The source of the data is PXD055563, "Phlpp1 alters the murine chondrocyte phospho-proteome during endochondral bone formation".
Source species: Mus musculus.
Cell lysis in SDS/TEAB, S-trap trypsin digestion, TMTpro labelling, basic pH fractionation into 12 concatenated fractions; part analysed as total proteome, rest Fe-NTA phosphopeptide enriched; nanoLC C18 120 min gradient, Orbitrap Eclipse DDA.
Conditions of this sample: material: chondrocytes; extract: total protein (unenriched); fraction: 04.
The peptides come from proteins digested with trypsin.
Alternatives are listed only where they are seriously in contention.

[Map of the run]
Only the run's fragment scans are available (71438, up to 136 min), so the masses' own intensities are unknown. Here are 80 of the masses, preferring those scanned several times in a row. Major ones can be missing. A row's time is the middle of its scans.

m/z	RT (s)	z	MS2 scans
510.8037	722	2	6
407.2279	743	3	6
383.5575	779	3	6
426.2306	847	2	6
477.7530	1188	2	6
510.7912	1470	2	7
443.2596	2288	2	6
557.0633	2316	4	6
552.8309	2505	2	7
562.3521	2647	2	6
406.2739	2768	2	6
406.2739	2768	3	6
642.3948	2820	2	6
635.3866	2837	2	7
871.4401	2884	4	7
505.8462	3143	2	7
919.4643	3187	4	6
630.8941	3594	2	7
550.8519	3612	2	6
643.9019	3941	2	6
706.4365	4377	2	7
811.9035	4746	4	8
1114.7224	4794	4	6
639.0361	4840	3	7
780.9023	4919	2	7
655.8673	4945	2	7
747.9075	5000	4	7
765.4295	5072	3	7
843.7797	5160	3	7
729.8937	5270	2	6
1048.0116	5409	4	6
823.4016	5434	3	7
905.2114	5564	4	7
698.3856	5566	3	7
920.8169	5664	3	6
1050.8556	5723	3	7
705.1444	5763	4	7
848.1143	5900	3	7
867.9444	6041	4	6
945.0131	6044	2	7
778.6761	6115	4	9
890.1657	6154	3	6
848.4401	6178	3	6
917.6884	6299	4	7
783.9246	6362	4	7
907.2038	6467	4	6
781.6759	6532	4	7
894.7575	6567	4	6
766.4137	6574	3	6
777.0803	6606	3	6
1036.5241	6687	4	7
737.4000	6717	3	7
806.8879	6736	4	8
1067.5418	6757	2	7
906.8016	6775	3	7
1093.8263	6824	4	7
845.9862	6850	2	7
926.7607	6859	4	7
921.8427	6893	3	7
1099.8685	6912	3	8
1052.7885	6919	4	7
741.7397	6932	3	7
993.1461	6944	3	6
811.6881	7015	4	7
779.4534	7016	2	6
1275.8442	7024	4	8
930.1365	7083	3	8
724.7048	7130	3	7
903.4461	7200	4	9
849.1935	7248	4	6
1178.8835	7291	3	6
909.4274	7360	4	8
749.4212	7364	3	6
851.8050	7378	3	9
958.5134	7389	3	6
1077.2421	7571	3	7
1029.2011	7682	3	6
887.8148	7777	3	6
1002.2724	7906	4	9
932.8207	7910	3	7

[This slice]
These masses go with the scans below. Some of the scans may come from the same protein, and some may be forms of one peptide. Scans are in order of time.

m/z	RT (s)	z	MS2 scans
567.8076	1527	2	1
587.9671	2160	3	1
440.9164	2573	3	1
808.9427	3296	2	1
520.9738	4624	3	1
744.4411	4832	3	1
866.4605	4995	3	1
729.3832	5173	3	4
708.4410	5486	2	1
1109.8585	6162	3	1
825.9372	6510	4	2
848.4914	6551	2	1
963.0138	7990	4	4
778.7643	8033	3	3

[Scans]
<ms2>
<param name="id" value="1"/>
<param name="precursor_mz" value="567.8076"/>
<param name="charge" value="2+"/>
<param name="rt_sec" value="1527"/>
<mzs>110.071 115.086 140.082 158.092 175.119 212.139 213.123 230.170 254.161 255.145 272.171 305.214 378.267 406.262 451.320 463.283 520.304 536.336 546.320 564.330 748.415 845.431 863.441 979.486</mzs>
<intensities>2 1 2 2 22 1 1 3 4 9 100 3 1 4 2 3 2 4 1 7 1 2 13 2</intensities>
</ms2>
Peak annotations:
175.119  y(1)
272.171  y(2)
406.262  b(1)
463.283  b(2)
564.330  b(3)
748.415  b(5)
863.441  b(6)
158.092  y(1)-NH3
254.161  y(2)-H2O
255.145  y(2)-NH3
546.320  b(3)-H2O
845.431  b(6)-H2O
378.267  a(1)
536.336  a(3)
305.214  whole tag
Candidate peptides:
1) (+304.21)-TGTPSDPR [99%]
Protein: Catenin delta-1 (Ctnnd1, P30999)

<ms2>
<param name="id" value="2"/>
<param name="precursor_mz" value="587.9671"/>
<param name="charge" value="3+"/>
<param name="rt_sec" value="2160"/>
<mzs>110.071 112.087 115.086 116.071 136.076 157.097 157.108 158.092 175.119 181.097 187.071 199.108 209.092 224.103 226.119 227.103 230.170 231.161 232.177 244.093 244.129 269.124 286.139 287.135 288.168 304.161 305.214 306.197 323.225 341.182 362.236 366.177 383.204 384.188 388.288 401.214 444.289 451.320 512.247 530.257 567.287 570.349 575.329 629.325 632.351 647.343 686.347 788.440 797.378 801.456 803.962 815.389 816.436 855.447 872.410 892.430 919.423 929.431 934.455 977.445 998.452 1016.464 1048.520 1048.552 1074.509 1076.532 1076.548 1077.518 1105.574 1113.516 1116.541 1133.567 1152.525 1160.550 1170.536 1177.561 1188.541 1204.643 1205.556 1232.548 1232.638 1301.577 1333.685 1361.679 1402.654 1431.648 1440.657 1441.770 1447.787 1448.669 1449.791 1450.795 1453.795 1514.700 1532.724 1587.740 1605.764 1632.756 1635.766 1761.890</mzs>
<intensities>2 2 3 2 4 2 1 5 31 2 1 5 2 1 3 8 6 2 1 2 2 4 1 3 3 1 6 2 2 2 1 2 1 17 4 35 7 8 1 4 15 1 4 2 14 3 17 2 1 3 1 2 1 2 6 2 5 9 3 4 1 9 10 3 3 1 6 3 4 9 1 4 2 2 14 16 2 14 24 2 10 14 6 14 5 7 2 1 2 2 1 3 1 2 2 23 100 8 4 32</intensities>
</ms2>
Peak annotations:
175.119  y(1)
304.161  y(2)
401.214  y(3)
530.257  y(4)
629.325  y(5)
686.347  y(6)
815.389  y(7)
872.410  y(8)
929.431  y(9)
1016.464  y(10)
1113.516  y(11)
1170.536  y(12)
1301.577  y(13)
231.161  b(1)^2
1076.548  b(8)
1133.567  b(9)
567.287  b(9)^2
1232.638  b(10)
1361.679  b(11)
157.108  y(1)-H2O
158.092  y(1)-NH3
287.135  y(2)-NH3
383.204  y(3)-H2O
384.188  y(3)-NH3
512.247  y(4)-H2O
797.378  y(7)-H2O
998.452  y(10)-H2O
1152.525  y(12)-H2O
575.329  b(2)-NH3
288.168  b(2)-NH3^2
632.351  b(3)-NH3
816.436  b(5)-NH3
1116.541  b(9)-NH3
1048.552  a(8)
1105.574  a(9)
1204.643  a(10)
1333.685  a(11)
1761.890  p
244.093  GGE internal
286.139  EGV internal
112.087  imm R-NH3
305.214  whole tag
Candidate peptides:
1) (+304.21)-RMGPSGGEGVEPER [99%]
Protein: LIM and SH3 domain protein 1 (Lasp1, Q61792)

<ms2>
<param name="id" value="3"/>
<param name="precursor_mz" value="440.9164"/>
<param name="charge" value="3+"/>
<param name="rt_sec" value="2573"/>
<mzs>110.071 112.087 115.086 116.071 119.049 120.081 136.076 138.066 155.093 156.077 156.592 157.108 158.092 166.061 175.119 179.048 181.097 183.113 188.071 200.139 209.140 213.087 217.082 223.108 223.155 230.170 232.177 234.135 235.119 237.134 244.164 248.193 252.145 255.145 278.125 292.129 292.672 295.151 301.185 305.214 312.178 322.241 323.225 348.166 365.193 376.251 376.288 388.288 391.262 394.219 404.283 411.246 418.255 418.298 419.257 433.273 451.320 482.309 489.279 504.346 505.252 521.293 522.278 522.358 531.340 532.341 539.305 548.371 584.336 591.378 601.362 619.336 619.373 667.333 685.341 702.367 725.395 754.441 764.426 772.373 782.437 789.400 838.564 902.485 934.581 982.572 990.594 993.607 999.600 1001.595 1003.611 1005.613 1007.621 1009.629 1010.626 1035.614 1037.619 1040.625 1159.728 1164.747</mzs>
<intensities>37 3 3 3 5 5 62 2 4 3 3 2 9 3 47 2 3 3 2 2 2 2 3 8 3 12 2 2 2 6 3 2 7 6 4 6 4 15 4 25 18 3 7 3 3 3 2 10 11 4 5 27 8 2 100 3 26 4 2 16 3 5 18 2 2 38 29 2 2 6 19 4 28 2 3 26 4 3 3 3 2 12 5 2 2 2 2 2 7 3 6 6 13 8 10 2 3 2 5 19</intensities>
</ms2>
Peak annotations:
175.119  y(1)
312.178  y(2)
156.592  y(2)^2
411.246  y(3)
539.305  y(4)
702.367  y(5)
789.400  y(6)
902.485  y(7)
419.257  b(1)
532.341  b(2)
619.373  b(3)
782.437  b(4)
157.108  y(1)-H2O
158.092  y(1)-NH3
295.151  y(2)-NH3
394.219  y(3)-NH3
521.293  y(4)-H2O
522.278  y(4)-NH3
685.341  y(5)-NH3
772.373  y(6)-NH3
601.362  b(3)-H2O
764.426  b(4)-H2O
391.262  a(1)
504.346  a(2)
591.378  a(3)
754.441  a(4)
209.140  VH-CO internal
237.134  VH internal
292.129  YQ internal
365.193  QVH internal
110.071  imm H
112.087  imm R-NH3
136.076  imm Y
305.214  whole tag
Candidate peptides:
1) (+304.21)-NLSYQVHR [99%]
Protein: Catenin delta-1 (Ctnnd1, P30999)

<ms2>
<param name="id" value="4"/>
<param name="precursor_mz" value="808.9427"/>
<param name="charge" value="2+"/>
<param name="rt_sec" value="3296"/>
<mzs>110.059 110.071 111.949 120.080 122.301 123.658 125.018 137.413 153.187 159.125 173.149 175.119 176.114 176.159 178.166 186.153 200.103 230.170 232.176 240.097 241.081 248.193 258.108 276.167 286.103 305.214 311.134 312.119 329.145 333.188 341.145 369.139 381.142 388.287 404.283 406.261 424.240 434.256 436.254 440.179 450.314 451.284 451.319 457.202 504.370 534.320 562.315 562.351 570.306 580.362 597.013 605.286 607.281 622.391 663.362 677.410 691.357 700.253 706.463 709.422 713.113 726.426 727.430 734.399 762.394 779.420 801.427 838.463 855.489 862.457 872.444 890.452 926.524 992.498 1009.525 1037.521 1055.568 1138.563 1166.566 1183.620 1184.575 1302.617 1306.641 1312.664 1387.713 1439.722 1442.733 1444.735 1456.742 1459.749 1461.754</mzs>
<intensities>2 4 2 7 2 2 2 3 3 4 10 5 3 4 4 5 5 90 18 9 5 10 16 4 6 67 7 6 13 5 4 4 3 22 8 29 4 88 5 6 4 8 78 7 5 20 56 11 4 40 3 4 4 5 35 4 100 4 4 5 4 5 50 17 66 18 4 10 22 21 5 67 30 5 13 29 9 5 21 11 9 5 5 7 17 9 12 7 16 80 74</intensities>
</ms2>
Peak annotations:
451.319  y(1)
580.362  y(2)
727.430  y(3)
855.489  y(4)
926.524  y(5)
1055.568  y(6)
1183.620  y(7)
434.256  b(1)
562.315  b(2)
691.357  b(3)
762.394  b(4)
890.452  b(5)
1037.521  b(6)
1166.566  b(7)
562.351  y(2)-H2O
709.422  y(3)-H2O
838.463  y(4)-NH3
872.444  b(5)-H2O
406.261  a(1)
534.320  a(2)
663.362  a(3)
734.399  a(4)
862.457  a(5)
1009.525  a(6)
1138.563  a(7)
200.103  AQ internal
240.097  QE-H2O internal
258.108  QE internal
311.134  QEA-H2O internal
329.145  QEA internal
457.202  QEAQ internal
120.080  imm F
305.214  whole tag
Candidate peptides:
1) (+304.21)-EQEAQFEK(+304.21) [99%]
Protein: Catenin delta-1 (Ctnnd1, P30999)

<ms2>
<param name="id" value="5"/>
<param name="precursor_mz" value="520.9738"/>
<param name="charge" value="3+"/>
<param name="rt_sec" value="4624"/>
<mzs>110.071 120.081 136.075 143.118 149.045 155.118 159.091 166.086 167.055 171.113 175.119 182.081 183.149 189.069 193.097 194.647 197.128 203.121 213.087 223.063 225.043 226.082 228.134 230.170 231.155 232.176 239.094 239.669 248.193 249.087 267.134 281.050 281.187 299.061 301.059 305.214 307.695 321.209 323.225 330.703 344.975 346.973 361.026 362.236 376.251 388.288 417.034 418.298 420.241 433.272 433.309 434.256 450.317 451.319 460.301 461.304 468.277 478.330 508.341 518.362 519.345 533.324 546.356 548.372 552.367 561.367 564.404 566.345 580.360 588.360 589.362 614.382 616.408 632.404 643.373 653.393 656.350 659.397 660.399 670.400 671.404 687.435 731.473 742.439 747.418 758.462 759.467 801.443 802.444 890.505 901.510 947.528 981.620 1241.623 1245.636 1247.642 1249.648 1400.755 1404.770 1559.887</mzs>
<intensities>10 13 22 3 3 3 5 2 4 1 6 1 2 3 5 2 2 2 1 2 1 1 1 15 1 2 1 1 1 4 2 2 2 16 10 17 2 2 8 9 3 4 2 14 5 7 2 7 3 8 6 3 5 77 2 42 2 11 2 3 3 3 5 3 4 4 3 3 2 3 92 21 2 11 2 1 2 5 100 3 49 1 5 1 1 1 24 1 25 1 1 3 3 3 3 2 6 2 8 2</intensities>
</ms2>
Peak annotations:
451.319  y(1)
614.382  y(2)
307.695  y(2)^2
671.404  y(3)
802.444  y(4)
901.510  y(5)
362.236  b(1)
461.304  b(2)
589.362  b(3)
660.399  b(4)
759.467  b(5)
890.505  b(6)
947.528  b(7)
653.393  y(3)-H2O
643.373  b(4)-NH3
742.439  b(5)-NH3
433.309  a(2)
561.367  a(3)
632.404  a(4)
731.473  a(5)
143.118  AV-CO internal
171.113  AV internal
189.069  MG internal
228.134  VQ internal
136.075  imm Y
305.214  whole tag
Candidate peptides:
1) (+304.21)-GVQAVMGYK(+304.21) [99%]
Protein: Large subunit GTPase 1 homolog (Lsg1, Q3UM18)

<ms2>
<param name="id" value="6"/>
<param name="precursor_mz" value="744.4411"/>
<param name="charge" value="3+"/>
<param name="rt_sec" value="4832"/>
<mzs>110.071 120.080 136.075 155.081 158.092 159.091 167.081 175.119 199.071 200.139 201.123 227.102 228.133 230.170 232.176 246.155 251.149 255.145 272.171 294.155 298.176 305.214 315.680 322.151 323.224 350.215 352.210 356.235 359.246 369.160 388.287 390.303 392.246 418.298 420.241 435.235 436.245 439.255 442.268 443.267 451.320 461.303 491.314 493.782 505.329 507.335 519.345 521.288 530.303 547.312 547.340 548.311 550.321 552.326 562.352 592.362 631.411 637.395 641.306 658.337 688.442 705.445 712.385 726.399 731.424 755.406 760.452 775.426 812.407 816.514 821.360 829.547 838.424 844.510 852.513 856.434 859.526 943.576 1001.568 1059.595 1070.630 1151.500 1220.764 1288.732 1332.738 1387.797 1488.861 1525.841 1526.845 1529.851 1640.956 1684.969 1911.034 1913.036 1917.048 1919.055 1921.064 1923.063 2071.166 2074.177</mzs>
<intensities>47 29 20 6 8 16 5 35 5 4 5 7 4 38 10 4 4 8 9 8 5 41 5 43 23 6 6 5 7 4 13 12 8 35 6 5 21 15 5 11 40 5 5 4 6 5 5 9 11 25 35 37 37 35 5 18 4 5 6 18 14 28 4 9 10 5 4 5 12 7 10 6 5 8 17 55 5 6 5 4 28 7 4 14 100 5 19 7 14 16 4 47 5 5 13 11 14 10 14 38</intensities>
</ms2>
Peak annotations:
175.119  y(1)
272.171  y(2)
658.337  y(6)
856.434  y(8)
1288.732  y(9)
1387.797  y(10)
1684.969  y(13)
418.298  b(1)
547.340  b(2)
731.424  b(4)
844.510  b(5)
943.576  b(6)
688.442  b(7)^2
158.092  y(1)-NH3
255.145  y(2)-NH3
641.306  y(6)-NH3
838.424  y(8)-H2O
390.303  a(1)
519.345  a(2)
816.514  a(5)
298.176  PSL internal
631.411  K(+304.21)PT internal
829.547  PSLVK(+304.21) internal
305.214  whole tag
Candidate peptides:
1) (+304.21)-LEPSLVK(+304.21)PTPGMTPR [99%]
Protein: Borealin (Cdca8, Q8BHX3)

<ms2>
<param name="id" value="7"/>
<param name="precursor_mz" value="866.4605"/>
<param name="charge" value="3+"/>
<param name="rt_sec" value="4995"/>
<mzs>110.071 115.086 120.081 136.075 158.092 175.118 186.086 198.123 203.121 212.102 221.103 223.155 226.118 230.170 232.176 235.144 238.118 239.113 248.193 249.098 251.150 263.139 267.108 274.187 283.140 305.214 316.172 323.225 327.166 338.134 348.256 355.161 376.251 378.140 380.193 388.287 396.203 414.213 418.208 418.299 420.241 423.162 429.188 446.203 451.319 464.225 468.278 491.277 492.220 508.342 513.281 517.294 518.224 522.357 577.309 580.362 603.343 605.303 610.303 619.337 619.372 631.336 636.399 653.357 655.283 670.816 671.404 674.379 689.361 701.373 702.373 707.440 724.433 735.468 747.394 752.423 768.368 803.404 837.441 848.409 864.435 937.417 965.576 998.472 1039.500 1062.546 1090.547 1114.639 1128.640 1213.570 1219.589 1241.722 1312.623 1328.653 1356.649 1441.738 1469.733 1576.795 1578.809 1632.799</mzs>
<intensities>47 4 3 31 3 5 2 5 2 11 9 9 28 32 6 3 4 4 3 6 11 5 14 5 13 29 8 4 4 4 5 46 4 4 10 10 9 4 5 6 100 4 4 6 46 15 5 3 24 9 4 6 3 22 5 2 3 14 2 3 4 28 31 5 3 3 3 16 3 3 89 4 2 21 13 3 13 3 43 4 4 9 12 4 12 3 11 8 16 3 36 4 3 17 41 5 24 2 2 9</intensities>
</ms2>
Peak annotations:
451.319  y(1)
522.357  y(2)
636.399  y(3)
735.468  y(4)
965.576  y(6)
1128.640  y(7)
1241.722  y(8)
420.241  b(1)
517.294  b(2)
631.336  b(3)
702.373  b(4)
1090.547  b(7)
1219.589  b(8)
1356.649  b(9)
1469.733  b(10)
1632.799  b(11)
619.372  y(3)-NH3
848.409  b(5)-NH3
603.343  a(3)
674.379  a(4)
1062.546  a(7)
1328.653  a(9)
1441.738  a(10)
158.092  NA-CO internal
186.086  NA internal
198.123  PQ-CO internal
212.102  PN internal
223.155  HL-CO internal
226.118  PQ internal
235.144  YV-CO internal
239.113  EH-CO internal
249.098  EH-H2O internal
251.150  HL internal
263.139  YV internal
267.108  EH internal
283.140  PNA internal
355.161  PQE internal
380.193  EHL internal
414.213  HLY internal
446.203  PNAY internal
492.220  PQEH internal
513.281  HLYV internal
518.224  YPQE internal
605.303  PQEHL internal
768.368  PQEHLY internal
110.071  imm H
136.075  imm Y
305.214  whole tag
Candidate peptides:
1) (+304.21)-DPNAYPQEHLYVMVNAK(+304.21) [99%]
Protein: Methylosome subunit pICln (Clns1a, Q61189)
Probable co-eluting peptide: (+304.21)-ADQQYEC(+57.02)VAEIGEGAYGK(+304.21), 3+, precursor 866.10. Ions: b(2) 491.277, y(2) 508.342, b(3) 619.337, y(3) 671.404, b(4) 747.394, b(6) 1039.500

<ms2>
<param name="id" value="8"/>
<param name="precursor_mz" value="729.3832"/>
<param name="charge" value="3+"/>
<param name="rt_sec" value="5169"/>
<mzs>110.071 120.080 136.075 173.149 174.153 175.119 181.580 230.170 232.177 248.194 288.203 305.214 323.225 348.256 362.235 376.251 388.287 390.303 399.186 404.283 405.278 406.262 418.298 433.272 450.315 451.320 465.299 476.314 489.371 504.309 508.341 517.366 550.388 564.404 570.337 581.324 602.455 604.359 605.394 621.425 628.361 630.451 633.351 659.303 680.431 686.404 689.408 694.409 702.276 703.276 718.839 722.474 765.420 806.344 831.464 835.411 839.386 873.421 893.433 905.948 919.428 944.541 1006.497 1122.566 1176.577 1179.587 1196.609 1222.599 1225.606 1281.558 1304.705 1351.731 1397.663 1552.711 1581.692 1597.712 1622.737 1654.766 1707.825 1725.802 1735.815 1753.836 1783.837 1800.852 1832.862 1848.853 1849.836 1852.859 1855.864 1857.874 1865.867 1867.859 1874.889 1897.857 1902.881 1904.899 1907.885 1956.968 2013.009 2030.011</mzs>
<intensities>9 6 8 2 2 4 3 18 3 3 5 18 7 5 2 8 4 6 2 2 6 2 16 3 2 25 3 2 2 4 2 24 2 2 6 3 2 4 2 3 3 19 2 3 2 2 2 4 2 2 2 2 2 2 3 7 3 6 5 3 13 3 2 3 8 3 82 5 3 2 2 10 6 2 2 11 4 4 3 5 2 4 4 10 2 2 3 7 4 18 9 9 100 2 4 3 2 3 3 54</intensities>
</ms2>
Peak annotations: -
Candidate peptides: unidentified

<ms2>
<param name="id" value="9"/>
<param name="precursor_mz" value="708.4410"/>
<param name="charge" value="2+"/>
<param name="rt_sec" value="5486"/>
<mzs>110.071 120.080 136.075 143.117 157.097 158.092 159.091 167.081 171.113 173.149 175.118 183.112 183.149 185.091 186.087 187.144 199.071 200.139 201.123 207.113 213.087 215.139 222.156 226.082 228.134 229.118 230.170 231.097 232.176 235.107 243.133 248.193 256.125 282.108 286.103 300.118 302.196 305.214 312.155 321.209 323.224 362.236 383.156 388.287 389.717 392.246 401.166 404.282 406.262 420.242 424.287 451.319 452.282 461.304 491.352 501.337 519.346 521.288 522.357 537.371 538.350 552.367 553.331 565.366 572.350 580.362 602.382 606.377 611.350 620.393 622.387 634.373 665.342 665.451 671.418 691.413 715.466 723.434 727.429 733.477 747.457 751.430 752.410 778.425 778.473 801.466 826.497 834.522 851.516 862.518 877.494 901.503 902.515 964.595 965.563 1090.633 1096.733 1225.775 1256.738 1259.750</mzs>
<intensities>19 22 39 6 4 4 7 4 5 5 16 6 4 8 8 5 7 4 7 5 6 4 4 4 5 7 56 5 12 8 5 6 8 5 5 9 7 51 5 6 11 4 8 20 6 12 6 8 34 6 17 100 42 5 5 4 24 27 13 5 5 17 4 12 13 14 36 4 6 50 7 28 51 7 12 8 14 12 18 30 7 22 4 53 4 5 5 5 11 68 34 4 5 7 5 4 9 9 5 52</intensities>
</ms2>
Peak annotations:
451.319  y(1)
552.367  y(2)
665.451  y(3)
851.516  y(5)
964.595  y(6)
452.282  b(1)
565.366  b(2)
622.387  b(3)
751.430  b(4)
965.563  b(6)
424.287  a(1)
537.371  a(2)
723.434  a(4)
120.080  imm F
305.214  whole tag
Candidate peptides:
1) (+304.21)-FIGELTK(+304.21) [99%]
Protein: Regulator of nonsense transcripts 2 (Upf2, A2AT37)

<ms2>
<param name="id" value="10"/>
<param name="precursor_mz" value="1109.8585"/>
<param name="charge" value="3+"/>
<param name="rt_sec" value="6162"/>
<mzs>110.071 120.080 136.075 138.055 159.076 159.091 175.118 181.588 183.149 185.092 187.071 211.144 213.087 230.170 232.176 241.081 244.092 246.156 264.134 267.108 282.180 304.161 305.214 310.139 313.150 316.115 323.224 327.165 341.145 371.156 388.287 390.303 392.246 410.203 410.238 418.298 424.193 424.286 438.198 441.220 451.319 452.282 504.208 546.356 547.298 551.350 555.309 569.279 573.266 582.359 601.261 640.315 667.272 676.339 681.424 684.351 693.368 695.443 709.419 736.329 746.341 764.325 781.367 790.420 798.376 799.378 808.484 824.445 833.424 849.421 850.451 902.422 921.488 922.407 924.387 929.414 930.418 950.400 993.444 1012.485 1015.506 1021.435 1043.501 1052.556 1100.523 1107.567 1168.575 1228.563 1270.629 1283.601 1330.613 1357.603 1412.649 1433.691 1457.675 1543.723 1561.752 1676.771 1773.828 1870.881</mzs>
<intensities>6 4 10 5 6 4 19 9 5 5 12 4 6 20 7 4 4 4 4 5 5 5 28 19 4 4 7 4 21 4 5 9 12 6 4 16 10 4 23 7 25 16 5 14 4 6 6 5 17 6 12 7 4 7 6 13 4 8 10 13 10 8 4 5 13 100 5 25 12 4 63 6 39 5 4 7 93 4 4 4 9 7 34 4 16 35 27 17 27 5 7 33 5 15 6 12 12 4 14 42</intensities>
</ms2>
Peak annotations:
175.118  y(1)
304.161  y(2)
441.220  y(3)
569.279  y(4)
640.315  y(5)
850.451  y(7)
921.488  y(8)
1107.567  y(9)
1270.629  y(10)
1433.691  y(11)
1561.752  y(12)
1676.771  y(13)
1773.828  y(14)
1870.881  y(15)
392.246  b(1)
555.309  b(2)
684.351  b(3)
799.378  b(4)
930.418  b(5)
1043.501  b(6)
1100.523  b(7)
1457.675  b(10)
424.193  y(3)-NH3
833.424  y(7)-NH3
902.422  a(5)
1015.506  a(6)
159.076  GE-CO internal
183.149  PL-CO internal
185.092  PD-CO internal
187.071  GE internal
211.144  PL internal
213.087  PD internal
244.092  DQ internal
267.108  HE internal
282.180  APL internal
310.139  PPD internal
316.115  GEE internal
341.145  PDQ internal
410.238  PLAQ internal
438.198  PPDQ internal
504.208  PDQY internal
547.298  PLAQH internal
601.261  PPDQY internal
667.272  PDQYY internal
676.339  PLAQHE internal
764.325  PPDQYY internal
110.071  imm H
136.075  imm Y
159.091  imm W
305.214  whole tag
Candidate peptides:
1) (+304.21)-SYEDMIGEEVPPDQYYWAPLAQHER [99%]
Protein: Catenin delta-1 (Ctnnd1, P30999)
Probable co-eluting peptide: (+304.21)-LQYVEDGVYSMQVASAR, 2+, precursor 1110.57. Ions: y(2) 246.156, b(2) 546.356, b(3) 709.419, b(4) 808.484, y(8) 849.421, y(9) 1012.485, b(6) 1052.556, y(11) 1168.575, y(12) 1283.601, y(13) 1412.649

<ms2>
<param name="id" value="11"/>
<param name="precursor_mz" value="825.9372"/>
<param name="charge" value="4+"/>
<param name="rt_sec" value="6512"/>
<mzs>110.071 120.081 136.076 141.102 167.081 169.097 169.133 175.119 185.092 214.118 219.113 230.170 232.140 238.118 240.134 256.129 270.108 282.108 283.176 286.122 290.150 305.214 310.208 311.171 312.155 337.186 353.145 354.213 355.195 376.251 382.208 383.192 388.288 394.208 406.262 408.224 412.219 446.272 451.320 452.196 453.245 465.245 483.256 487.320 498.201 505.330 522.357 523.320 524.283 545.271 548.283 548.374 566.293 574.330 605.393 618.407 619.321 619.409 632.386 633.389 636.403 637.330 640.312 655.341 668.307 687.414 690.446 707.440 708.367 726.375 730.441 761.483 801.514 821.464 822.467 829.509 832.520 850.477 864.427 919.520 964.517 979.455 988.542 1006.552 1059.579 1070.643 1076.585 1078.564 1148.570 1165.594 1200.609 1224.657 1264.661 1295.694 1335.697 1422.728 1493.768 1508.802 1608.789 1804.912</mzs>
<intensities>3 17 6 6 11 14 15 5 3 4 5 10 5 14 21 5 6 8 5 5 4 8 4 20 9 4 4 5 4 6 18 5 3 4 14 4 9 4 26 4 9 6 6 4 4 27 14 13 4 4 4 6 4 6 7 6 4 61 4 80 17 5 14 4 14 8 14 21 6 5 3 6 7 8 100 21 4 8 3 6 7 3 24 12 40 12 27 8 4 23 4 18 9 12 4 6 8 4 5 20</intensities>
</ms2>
Peak annotations:
175.119  y(1)
232.140  y(2)
446.272  y(4)
574.330  y(5)
687.414  y(6)
850.477  y(7)
964.517  y(8)
1078.564  y(9)
1165.594  y(10)
1264.661  y(11)
1335.697  y(12)
1422.728  y(13)
1493.768  y(14)
1608.789  y(15)
1804.912  y(17)
406.262  b(1)
505.330  b(2)
633.389  b(3)
730.441  b(4)
829.509  b(5)
1148.570  y(10)-NH3
487.320  b(2)-H2O
605.393  a(3)
801.514  a(5)
270.108  GPD internal
286.122  PMG internal
312.155  PVD internal
383.192  PDGL internal
498.201  PMGPD internal
136.076  imm Y
305.214  whole tag
Candidate peptides:
1) (+304.21)-TVQPVPMGPDGLPVDASAVSNNYIQTLGR [99%]
Protein: Catenin delta-1 (Ctnnd1, P30999)

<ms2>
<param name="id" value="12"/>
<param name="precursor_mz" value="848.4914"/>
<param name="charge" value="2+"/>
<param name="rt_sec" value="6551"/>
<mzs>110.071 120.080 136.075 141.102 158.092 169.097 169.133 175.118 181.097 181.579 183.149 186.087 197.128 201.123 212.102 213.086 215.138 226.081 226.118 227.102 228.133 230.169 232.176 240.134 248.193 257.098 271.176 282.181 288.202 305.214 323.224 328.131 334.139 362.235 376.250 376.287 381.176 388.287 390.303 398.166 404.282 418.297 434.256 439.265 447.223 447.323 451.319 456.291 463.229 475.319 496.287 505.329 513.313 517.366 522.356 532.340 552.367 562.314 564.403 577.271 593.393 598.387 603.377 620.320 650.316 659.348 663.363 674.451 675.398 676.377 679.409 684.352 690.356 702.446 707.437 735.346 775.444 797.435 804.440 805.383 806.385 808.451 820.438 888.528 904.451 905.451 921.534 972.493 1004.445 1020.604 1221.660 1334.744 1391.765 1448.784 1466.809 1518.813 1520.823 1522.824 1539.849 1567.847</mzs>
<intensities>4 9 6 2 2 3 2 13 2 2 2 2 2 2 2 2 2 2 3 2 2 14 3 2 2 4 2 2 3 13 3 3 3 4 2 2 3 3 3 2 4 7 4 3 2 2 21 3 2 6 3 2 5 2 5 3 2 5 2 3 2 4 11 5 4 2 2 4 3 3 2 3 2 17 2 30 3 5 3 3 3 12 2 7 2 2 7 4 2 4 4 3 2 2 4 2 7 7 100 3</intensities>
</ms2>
Peak annotations:
175.118  y(1)
288.202  y(2)
456.291  y(4)
513.313  y(5)
676.377  y(6)
775.444  y(7)
888.528  y(8)
1221.660  y(11)
1334.744  y(12)
362.235  b(1)
475.319  b(2)
532.340  b(3)
679.409  b(4)
808.451  b(5)
921.534  b(6)
1020.604  b(7)
158.092  y(1)-NH3
271.176  y(2)-NH3
439.265  y(4)-NH3
496.287  y(5)-NH3
659.348  y(6)-NH3
447.323  a(2)
226.118  GPA internal
282.181  PAI internal
334.139  GFE internal
447.223  LGFE internal
120.080  imm F
136.075  imm Y
305.214  whole tag
Candidate peptides:
1) (+304.21)-GLGFELVYGPAIR [99%]
Protein: Ribonuclease P protein subunit p30 (Rpp30, O88796)

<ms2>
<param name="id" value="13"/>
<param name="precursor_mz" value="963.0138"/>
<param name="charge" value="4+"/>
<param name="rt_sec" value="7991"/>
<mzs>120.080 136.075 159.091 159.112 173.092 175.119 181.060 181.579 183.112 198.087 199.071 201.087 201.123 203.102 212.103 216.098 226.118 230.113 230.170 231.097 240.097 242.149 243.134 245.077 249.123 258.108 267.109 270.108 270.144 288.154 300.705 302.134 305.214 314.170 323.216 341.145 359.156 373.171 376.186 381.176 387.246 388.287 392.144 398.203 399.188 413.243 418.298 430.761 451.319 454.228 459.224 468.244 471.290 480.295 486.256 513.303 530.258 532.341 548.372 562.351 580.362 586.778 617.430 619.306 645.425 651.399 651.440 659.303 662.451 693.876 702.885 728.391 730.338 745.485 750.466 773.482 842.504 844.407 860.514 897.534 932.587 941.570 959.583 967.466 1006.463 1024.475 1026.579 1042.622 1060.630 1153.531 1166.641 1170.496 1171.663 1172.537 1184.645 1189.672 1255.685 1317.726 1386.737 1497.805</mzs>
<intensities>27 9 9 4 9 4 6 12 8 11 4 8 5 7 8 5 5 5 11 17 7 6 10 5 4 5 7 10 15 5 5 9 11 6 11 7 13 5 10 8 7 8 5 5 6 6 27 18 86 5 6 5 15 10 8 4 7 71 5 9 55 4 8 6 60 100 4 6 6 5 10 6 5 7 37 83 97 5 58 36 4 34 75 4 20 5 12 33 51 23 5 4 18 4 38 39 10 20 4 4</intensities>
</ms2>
Peak annotations:
451.319  y(1)
580.362  y(2)
651.399  y(3)
750.466  y(4)
897.534  y(5)
1026.579  y(6)
1184.645  y(8)
1255.685  y(9)
1497.805  y(11)
418.298  b(1)
532.341  b(2)
645.425  b(3)
773.482  b(4)
860.514  b(5)
959.583  b(6)
1060.630  b(7)
1189.672  b(8)
1317.726  b(9)
562.351  y(2)-H2O
1166.641  y(8)-H2O
842.504  b(5)-H2O
941.570  b(6)-H2O
1042.622  b(7)-H2O
1171.663  b(8)-H2O
617.430  a(3)
745.485  a(4)
173.092  AT internal
183.112  VT-H2O internal
198.087  QS-H2O internal
201.087  AE internal
201.123  VT internal
203.102  TE-CO internal
212.103  AGT-H2O internal
216.098  QS internal
230.113  AGT internal
231.097  TE internal
240.097  EQ-H2O internal
242.149  LQ internal
243.134  LE internal
245.077  ED internal
258.108  EQ internal
270.144  SVT-H2O internal
288.154  SVT internal
302.134  TAE internal
314.170  AEL internal
341.145  TEQ-H2O internal
359.156  TEQ internal
373.171  ATAE internal
376.186  DFL internal
392.144  EDF internal
120.080  imm F
305.214  whole tag
Candidate peptides:
1) (+304.21)-LNLQSVTEQSSLEDFLATAELAGTEFVAEK(+304.21) [99%]
Protein: Large subunit GTPase 1 homolog (Lsg1, Q3UM18)

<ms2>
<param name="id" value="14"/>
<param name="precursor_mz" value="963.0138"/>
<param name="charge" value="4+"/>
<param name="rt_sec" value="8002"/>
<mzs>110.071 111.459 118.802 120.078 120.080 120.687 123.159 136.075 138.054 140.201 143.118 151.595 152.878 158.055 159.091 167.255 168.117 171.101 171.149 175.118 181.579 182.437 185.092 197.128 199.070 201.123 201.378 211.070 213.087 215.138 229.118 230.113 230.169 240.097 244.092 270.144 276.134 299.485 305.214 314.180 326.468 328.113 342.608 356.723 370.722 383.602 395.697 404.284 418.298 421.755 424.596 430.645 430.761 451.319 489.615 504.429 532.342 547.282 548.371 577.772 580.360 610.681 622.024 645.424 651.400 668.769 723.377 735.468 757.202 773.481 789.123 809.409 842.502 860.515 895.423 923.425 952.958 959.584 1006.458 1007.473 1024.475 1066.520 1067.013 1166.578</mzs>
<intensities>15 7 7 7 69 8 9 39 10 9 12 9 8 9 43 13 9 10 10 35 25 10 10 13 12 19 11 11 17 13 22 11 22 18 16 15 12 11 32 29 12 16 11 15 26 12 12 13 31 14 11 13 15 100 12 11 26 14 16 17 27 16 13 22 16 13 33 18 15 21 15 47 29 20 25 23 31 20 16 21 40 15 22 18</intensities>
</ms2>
The same precursor as scan 13 and at about the same time. Recurring here: scan 13's b(2), b(3), b(4), b(5), b(6), y(1), y(2) and y(3).
Peak annotations:
451.319  y(1)
580.360  y(2)
651.400  y(3)
418.298  b(1)
532.342  b(2)
645.424  b(3)
773.481  b(4)
860.515  b(5)
959.584  b(6)
842.502  b(5)-H2O
230.113  AGT internal
120.080  imm F
305.214  whole tag
Candidate peptides:
1) (+304.21)-LNLQSVTEQSSLEDFLATAELAGTEFVAEK(+304.21) [90%]
Protein: Large subunit GTPase 1 homolog (Lsg1, Q3UM18)

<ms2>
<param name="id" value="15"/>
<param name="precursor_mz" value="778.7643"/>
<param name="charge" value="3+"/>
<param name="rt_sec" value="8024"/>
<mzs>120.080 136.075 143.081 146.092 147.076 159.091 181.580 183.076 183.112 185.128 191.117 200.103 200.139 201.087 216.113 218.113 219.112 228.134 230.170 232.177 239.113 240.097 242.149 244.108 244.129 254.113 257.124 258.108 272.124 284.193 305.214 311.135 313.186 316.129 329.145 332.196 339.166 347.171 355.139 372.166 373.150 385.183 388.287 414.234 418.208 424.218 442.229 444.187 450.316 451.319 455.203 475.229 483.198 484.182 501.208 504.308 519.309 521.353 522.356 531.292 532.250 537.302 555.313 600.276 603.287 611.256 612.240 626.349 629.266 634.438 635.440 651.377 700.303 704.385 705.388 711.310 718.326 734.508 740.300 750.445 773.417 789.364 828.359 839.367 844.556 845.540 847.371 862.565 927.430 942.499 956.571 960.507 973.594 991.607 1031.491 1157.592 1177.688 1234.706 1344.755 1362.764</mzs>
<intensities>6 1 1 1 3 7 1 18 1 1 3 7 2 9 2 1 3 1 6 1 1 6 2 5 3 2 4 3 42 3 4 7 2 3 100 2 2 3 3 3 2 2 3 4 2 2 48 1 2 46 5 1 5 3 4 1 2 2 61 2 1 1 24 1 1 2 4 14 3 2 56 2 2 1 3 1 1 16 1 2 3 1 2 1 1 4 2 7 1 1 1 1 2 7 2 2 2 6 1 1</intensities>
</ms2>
Peak annotations:
451.319  y(1)
522.356  y(2)
635.440  y(3)
734.508  y(4)
862.565  y(5)
991.607  y(6)
1177.688  y(7)
1234.706  y(8)
1362.764  y(9)
201.087  b(2)
272.124  b(3)
329.145  b(4)
442.229  b(5)
555.313  b(6)
626.349  b(7)
773.417  b(8)
1157.592  b(12)
845.540  y(5)-NH3
973.594  y(6)-H2O
1344.755  y(9)-H2O
183.076  b(2)-H2O
254.113  b(3)-H2O
311.135  b(4)-H2O
424.218  b(5)-H2O
537.302  b(6)-H2O
244.129  a(3)
414.234  a(5)
143.081  AA internal
185.128  LA internal
191.117  AF-CO internal
200.103  AQ internal
200.139  QV-CO internal
216.113  GW-CO internal
219.112  AF internal
228.134  QV internal
240.097  EQ-H2O internal
242.149  AGI internal
244.108  GW internal
257.124  QQ internal
258.108  EQ internal
313.186  AAGI internal
316.129  WE internal
332.196  LAF internal
347.171  FAQ internal
355.139  GWE-H2O internal
372.166  QGW internal
373.150  GWE internal
385.183  AQQG internal
418.208  AFAQ internal
444.187  WEQ internal
475.229  FAQQ internal
501.208  QGWE internal
120.080  imm F
159.091  imm W
305.214  whole tag
Candidate peptides:
1) (+42.01)-SAAGILAFAQQGWEQVLAK(+304.21) [99%]
Protein: Sec1 family domain-containing protein 2 (Scfd2, Q8BTY8)

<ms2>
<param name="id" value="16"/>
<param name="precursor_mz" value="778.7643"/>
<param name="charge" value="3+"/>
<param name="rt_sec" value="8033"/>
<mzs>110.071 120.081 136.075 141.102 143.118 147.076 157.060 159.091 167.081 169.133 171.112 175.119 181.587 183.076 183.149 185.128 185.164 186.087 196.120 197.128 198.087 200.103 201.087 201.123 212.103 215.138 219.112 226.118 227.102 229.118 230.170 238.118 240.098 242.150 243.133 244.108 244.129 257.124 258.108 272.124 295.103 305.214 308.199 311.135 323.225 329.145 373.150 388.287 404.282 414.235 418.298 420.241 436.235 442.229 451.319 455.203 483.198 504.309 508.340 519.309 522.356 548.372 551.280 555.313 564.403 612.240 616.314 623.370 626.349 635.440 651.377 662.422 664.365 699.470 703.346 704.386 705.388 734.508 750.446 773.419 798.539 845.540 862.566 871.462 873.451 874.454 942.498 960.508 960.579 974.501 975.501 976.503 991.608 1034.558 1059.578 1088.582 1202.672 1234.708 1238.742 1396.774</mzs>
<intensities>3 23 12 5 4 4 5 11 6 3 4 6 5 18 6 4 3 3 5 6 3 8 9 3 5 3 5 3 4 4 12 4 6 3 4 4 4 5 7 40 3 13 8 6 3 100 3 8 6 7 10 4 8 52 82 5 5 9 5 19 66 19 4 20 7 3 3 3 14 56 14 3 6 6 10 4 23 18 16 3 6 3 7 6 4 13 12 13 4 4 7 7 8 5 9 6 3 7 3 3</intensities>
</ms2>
Same precursor as scan 15 and at about the same time. Shared peaks include that scan's b(8), y(1), y(2), y(3), y(4), y(5), y(6) and y(8).
Peak annotations:
451.319  y(1)
522.356  y(2)
635.440  y(3)
734.508  y(4)
862.566  y(5)
991.608  y(6)
1234.708  y(8)
201.087  b(2)
272.124  b(3)
329.145  b(4)
442.229  b(5)
555.313  b(6)
626.349  b(7)
773.419  b(8)
845.540  y(5)-NH3
183.076  b(2)-H2O
311.135  b(4)-H2O
244.129  a(3)
414.235  a(5)
143.118  GI-CO internal
171.112  GI internal
185.128  LA internal
186.087  QG internal
200.103  AQ internal
219.112  AF internal
240.098  EQ-H2O internal
242.150  AGI internal
244.108  GW internal
257.124  QQ internal
258.108  EQ internal
373.150  GWE internal
120.081  imm F
159.091  imm W
305.214  whole tag
Candidate peptides:
1) (+42.01)-SAAGILAFAQQGWEQVLAK(+304.21) [99%]
Protein: Sec1 family domain-containing protein 2 (Scfd2, Q8BTY8)

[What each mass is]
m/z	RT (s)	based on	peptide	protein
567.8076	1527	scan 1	(+304.21)-TGTPSDPR	Ctnnd1
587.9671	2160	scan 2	(+304.21)-RMGPSGGEGVEPER	Lasp1
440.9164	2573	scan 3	(+304.21)-NLSYQVHR	Ctnnd1
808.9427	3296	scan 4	(+304.21)-EQEAQFEK(+304.21)	Ctnnd1
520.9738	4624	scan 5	(+304.21)-GVQAVMGYK(+304.21)	Lsg1
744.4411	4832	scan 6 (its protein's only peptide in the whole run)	(+304.21)-LEPSLVK(+304.21)PTPGMTPR	Cdca8 (rests on one peptide)
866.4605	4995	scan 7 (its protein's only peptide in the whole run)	(+304.21)-DPNAYPQEHLYVMVNAK(+304.21)	Clns1a (rests on one peptide)
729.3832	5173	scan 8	unknown	-
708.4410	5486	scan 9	(+304.21)-FIGELTK(+304.21)	Upf2
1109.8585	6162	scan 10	(+304.21)-SYEDMIGEEVPPDQYYWAPLAQHER	Ctnnd1
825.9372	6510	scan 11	(+304.21)-TVQPVPMGPDGLPVDASAVSNNYIQTLGR	Ctnnd1
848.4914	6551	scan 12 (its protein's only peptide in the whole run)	(+304.21)-GLGFELVYGPAIR	Rpp30 (rests on one peptide)
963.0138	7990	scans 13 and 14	(+304.21)-LNLQSVTEQSSLEDFLATAELAGTEFVAEK(+304.21)	Lsg1
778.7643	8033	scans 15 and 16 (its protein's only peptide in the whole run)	(+42.01)-SAAGILAFAQQGWEQVLAK(+304.21)	Scfd2 (rests on one peptide)

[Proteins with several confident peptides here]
- Scans 1, 3, 4, 10 and 11: 5 peptides of Catenin delta-1 (Ctnnd1, P30999). These scans cover residues 18-25, 152-180, 308-315, 320-344 and 585-592 of its 938 residues.
- Scans 5, 13 and 14: 2 peptides of Large subunit GTPase 1 homolog (Lsg1, Q3UM18). These scans cover residues 48-77 and 594-602 of its 644 residues.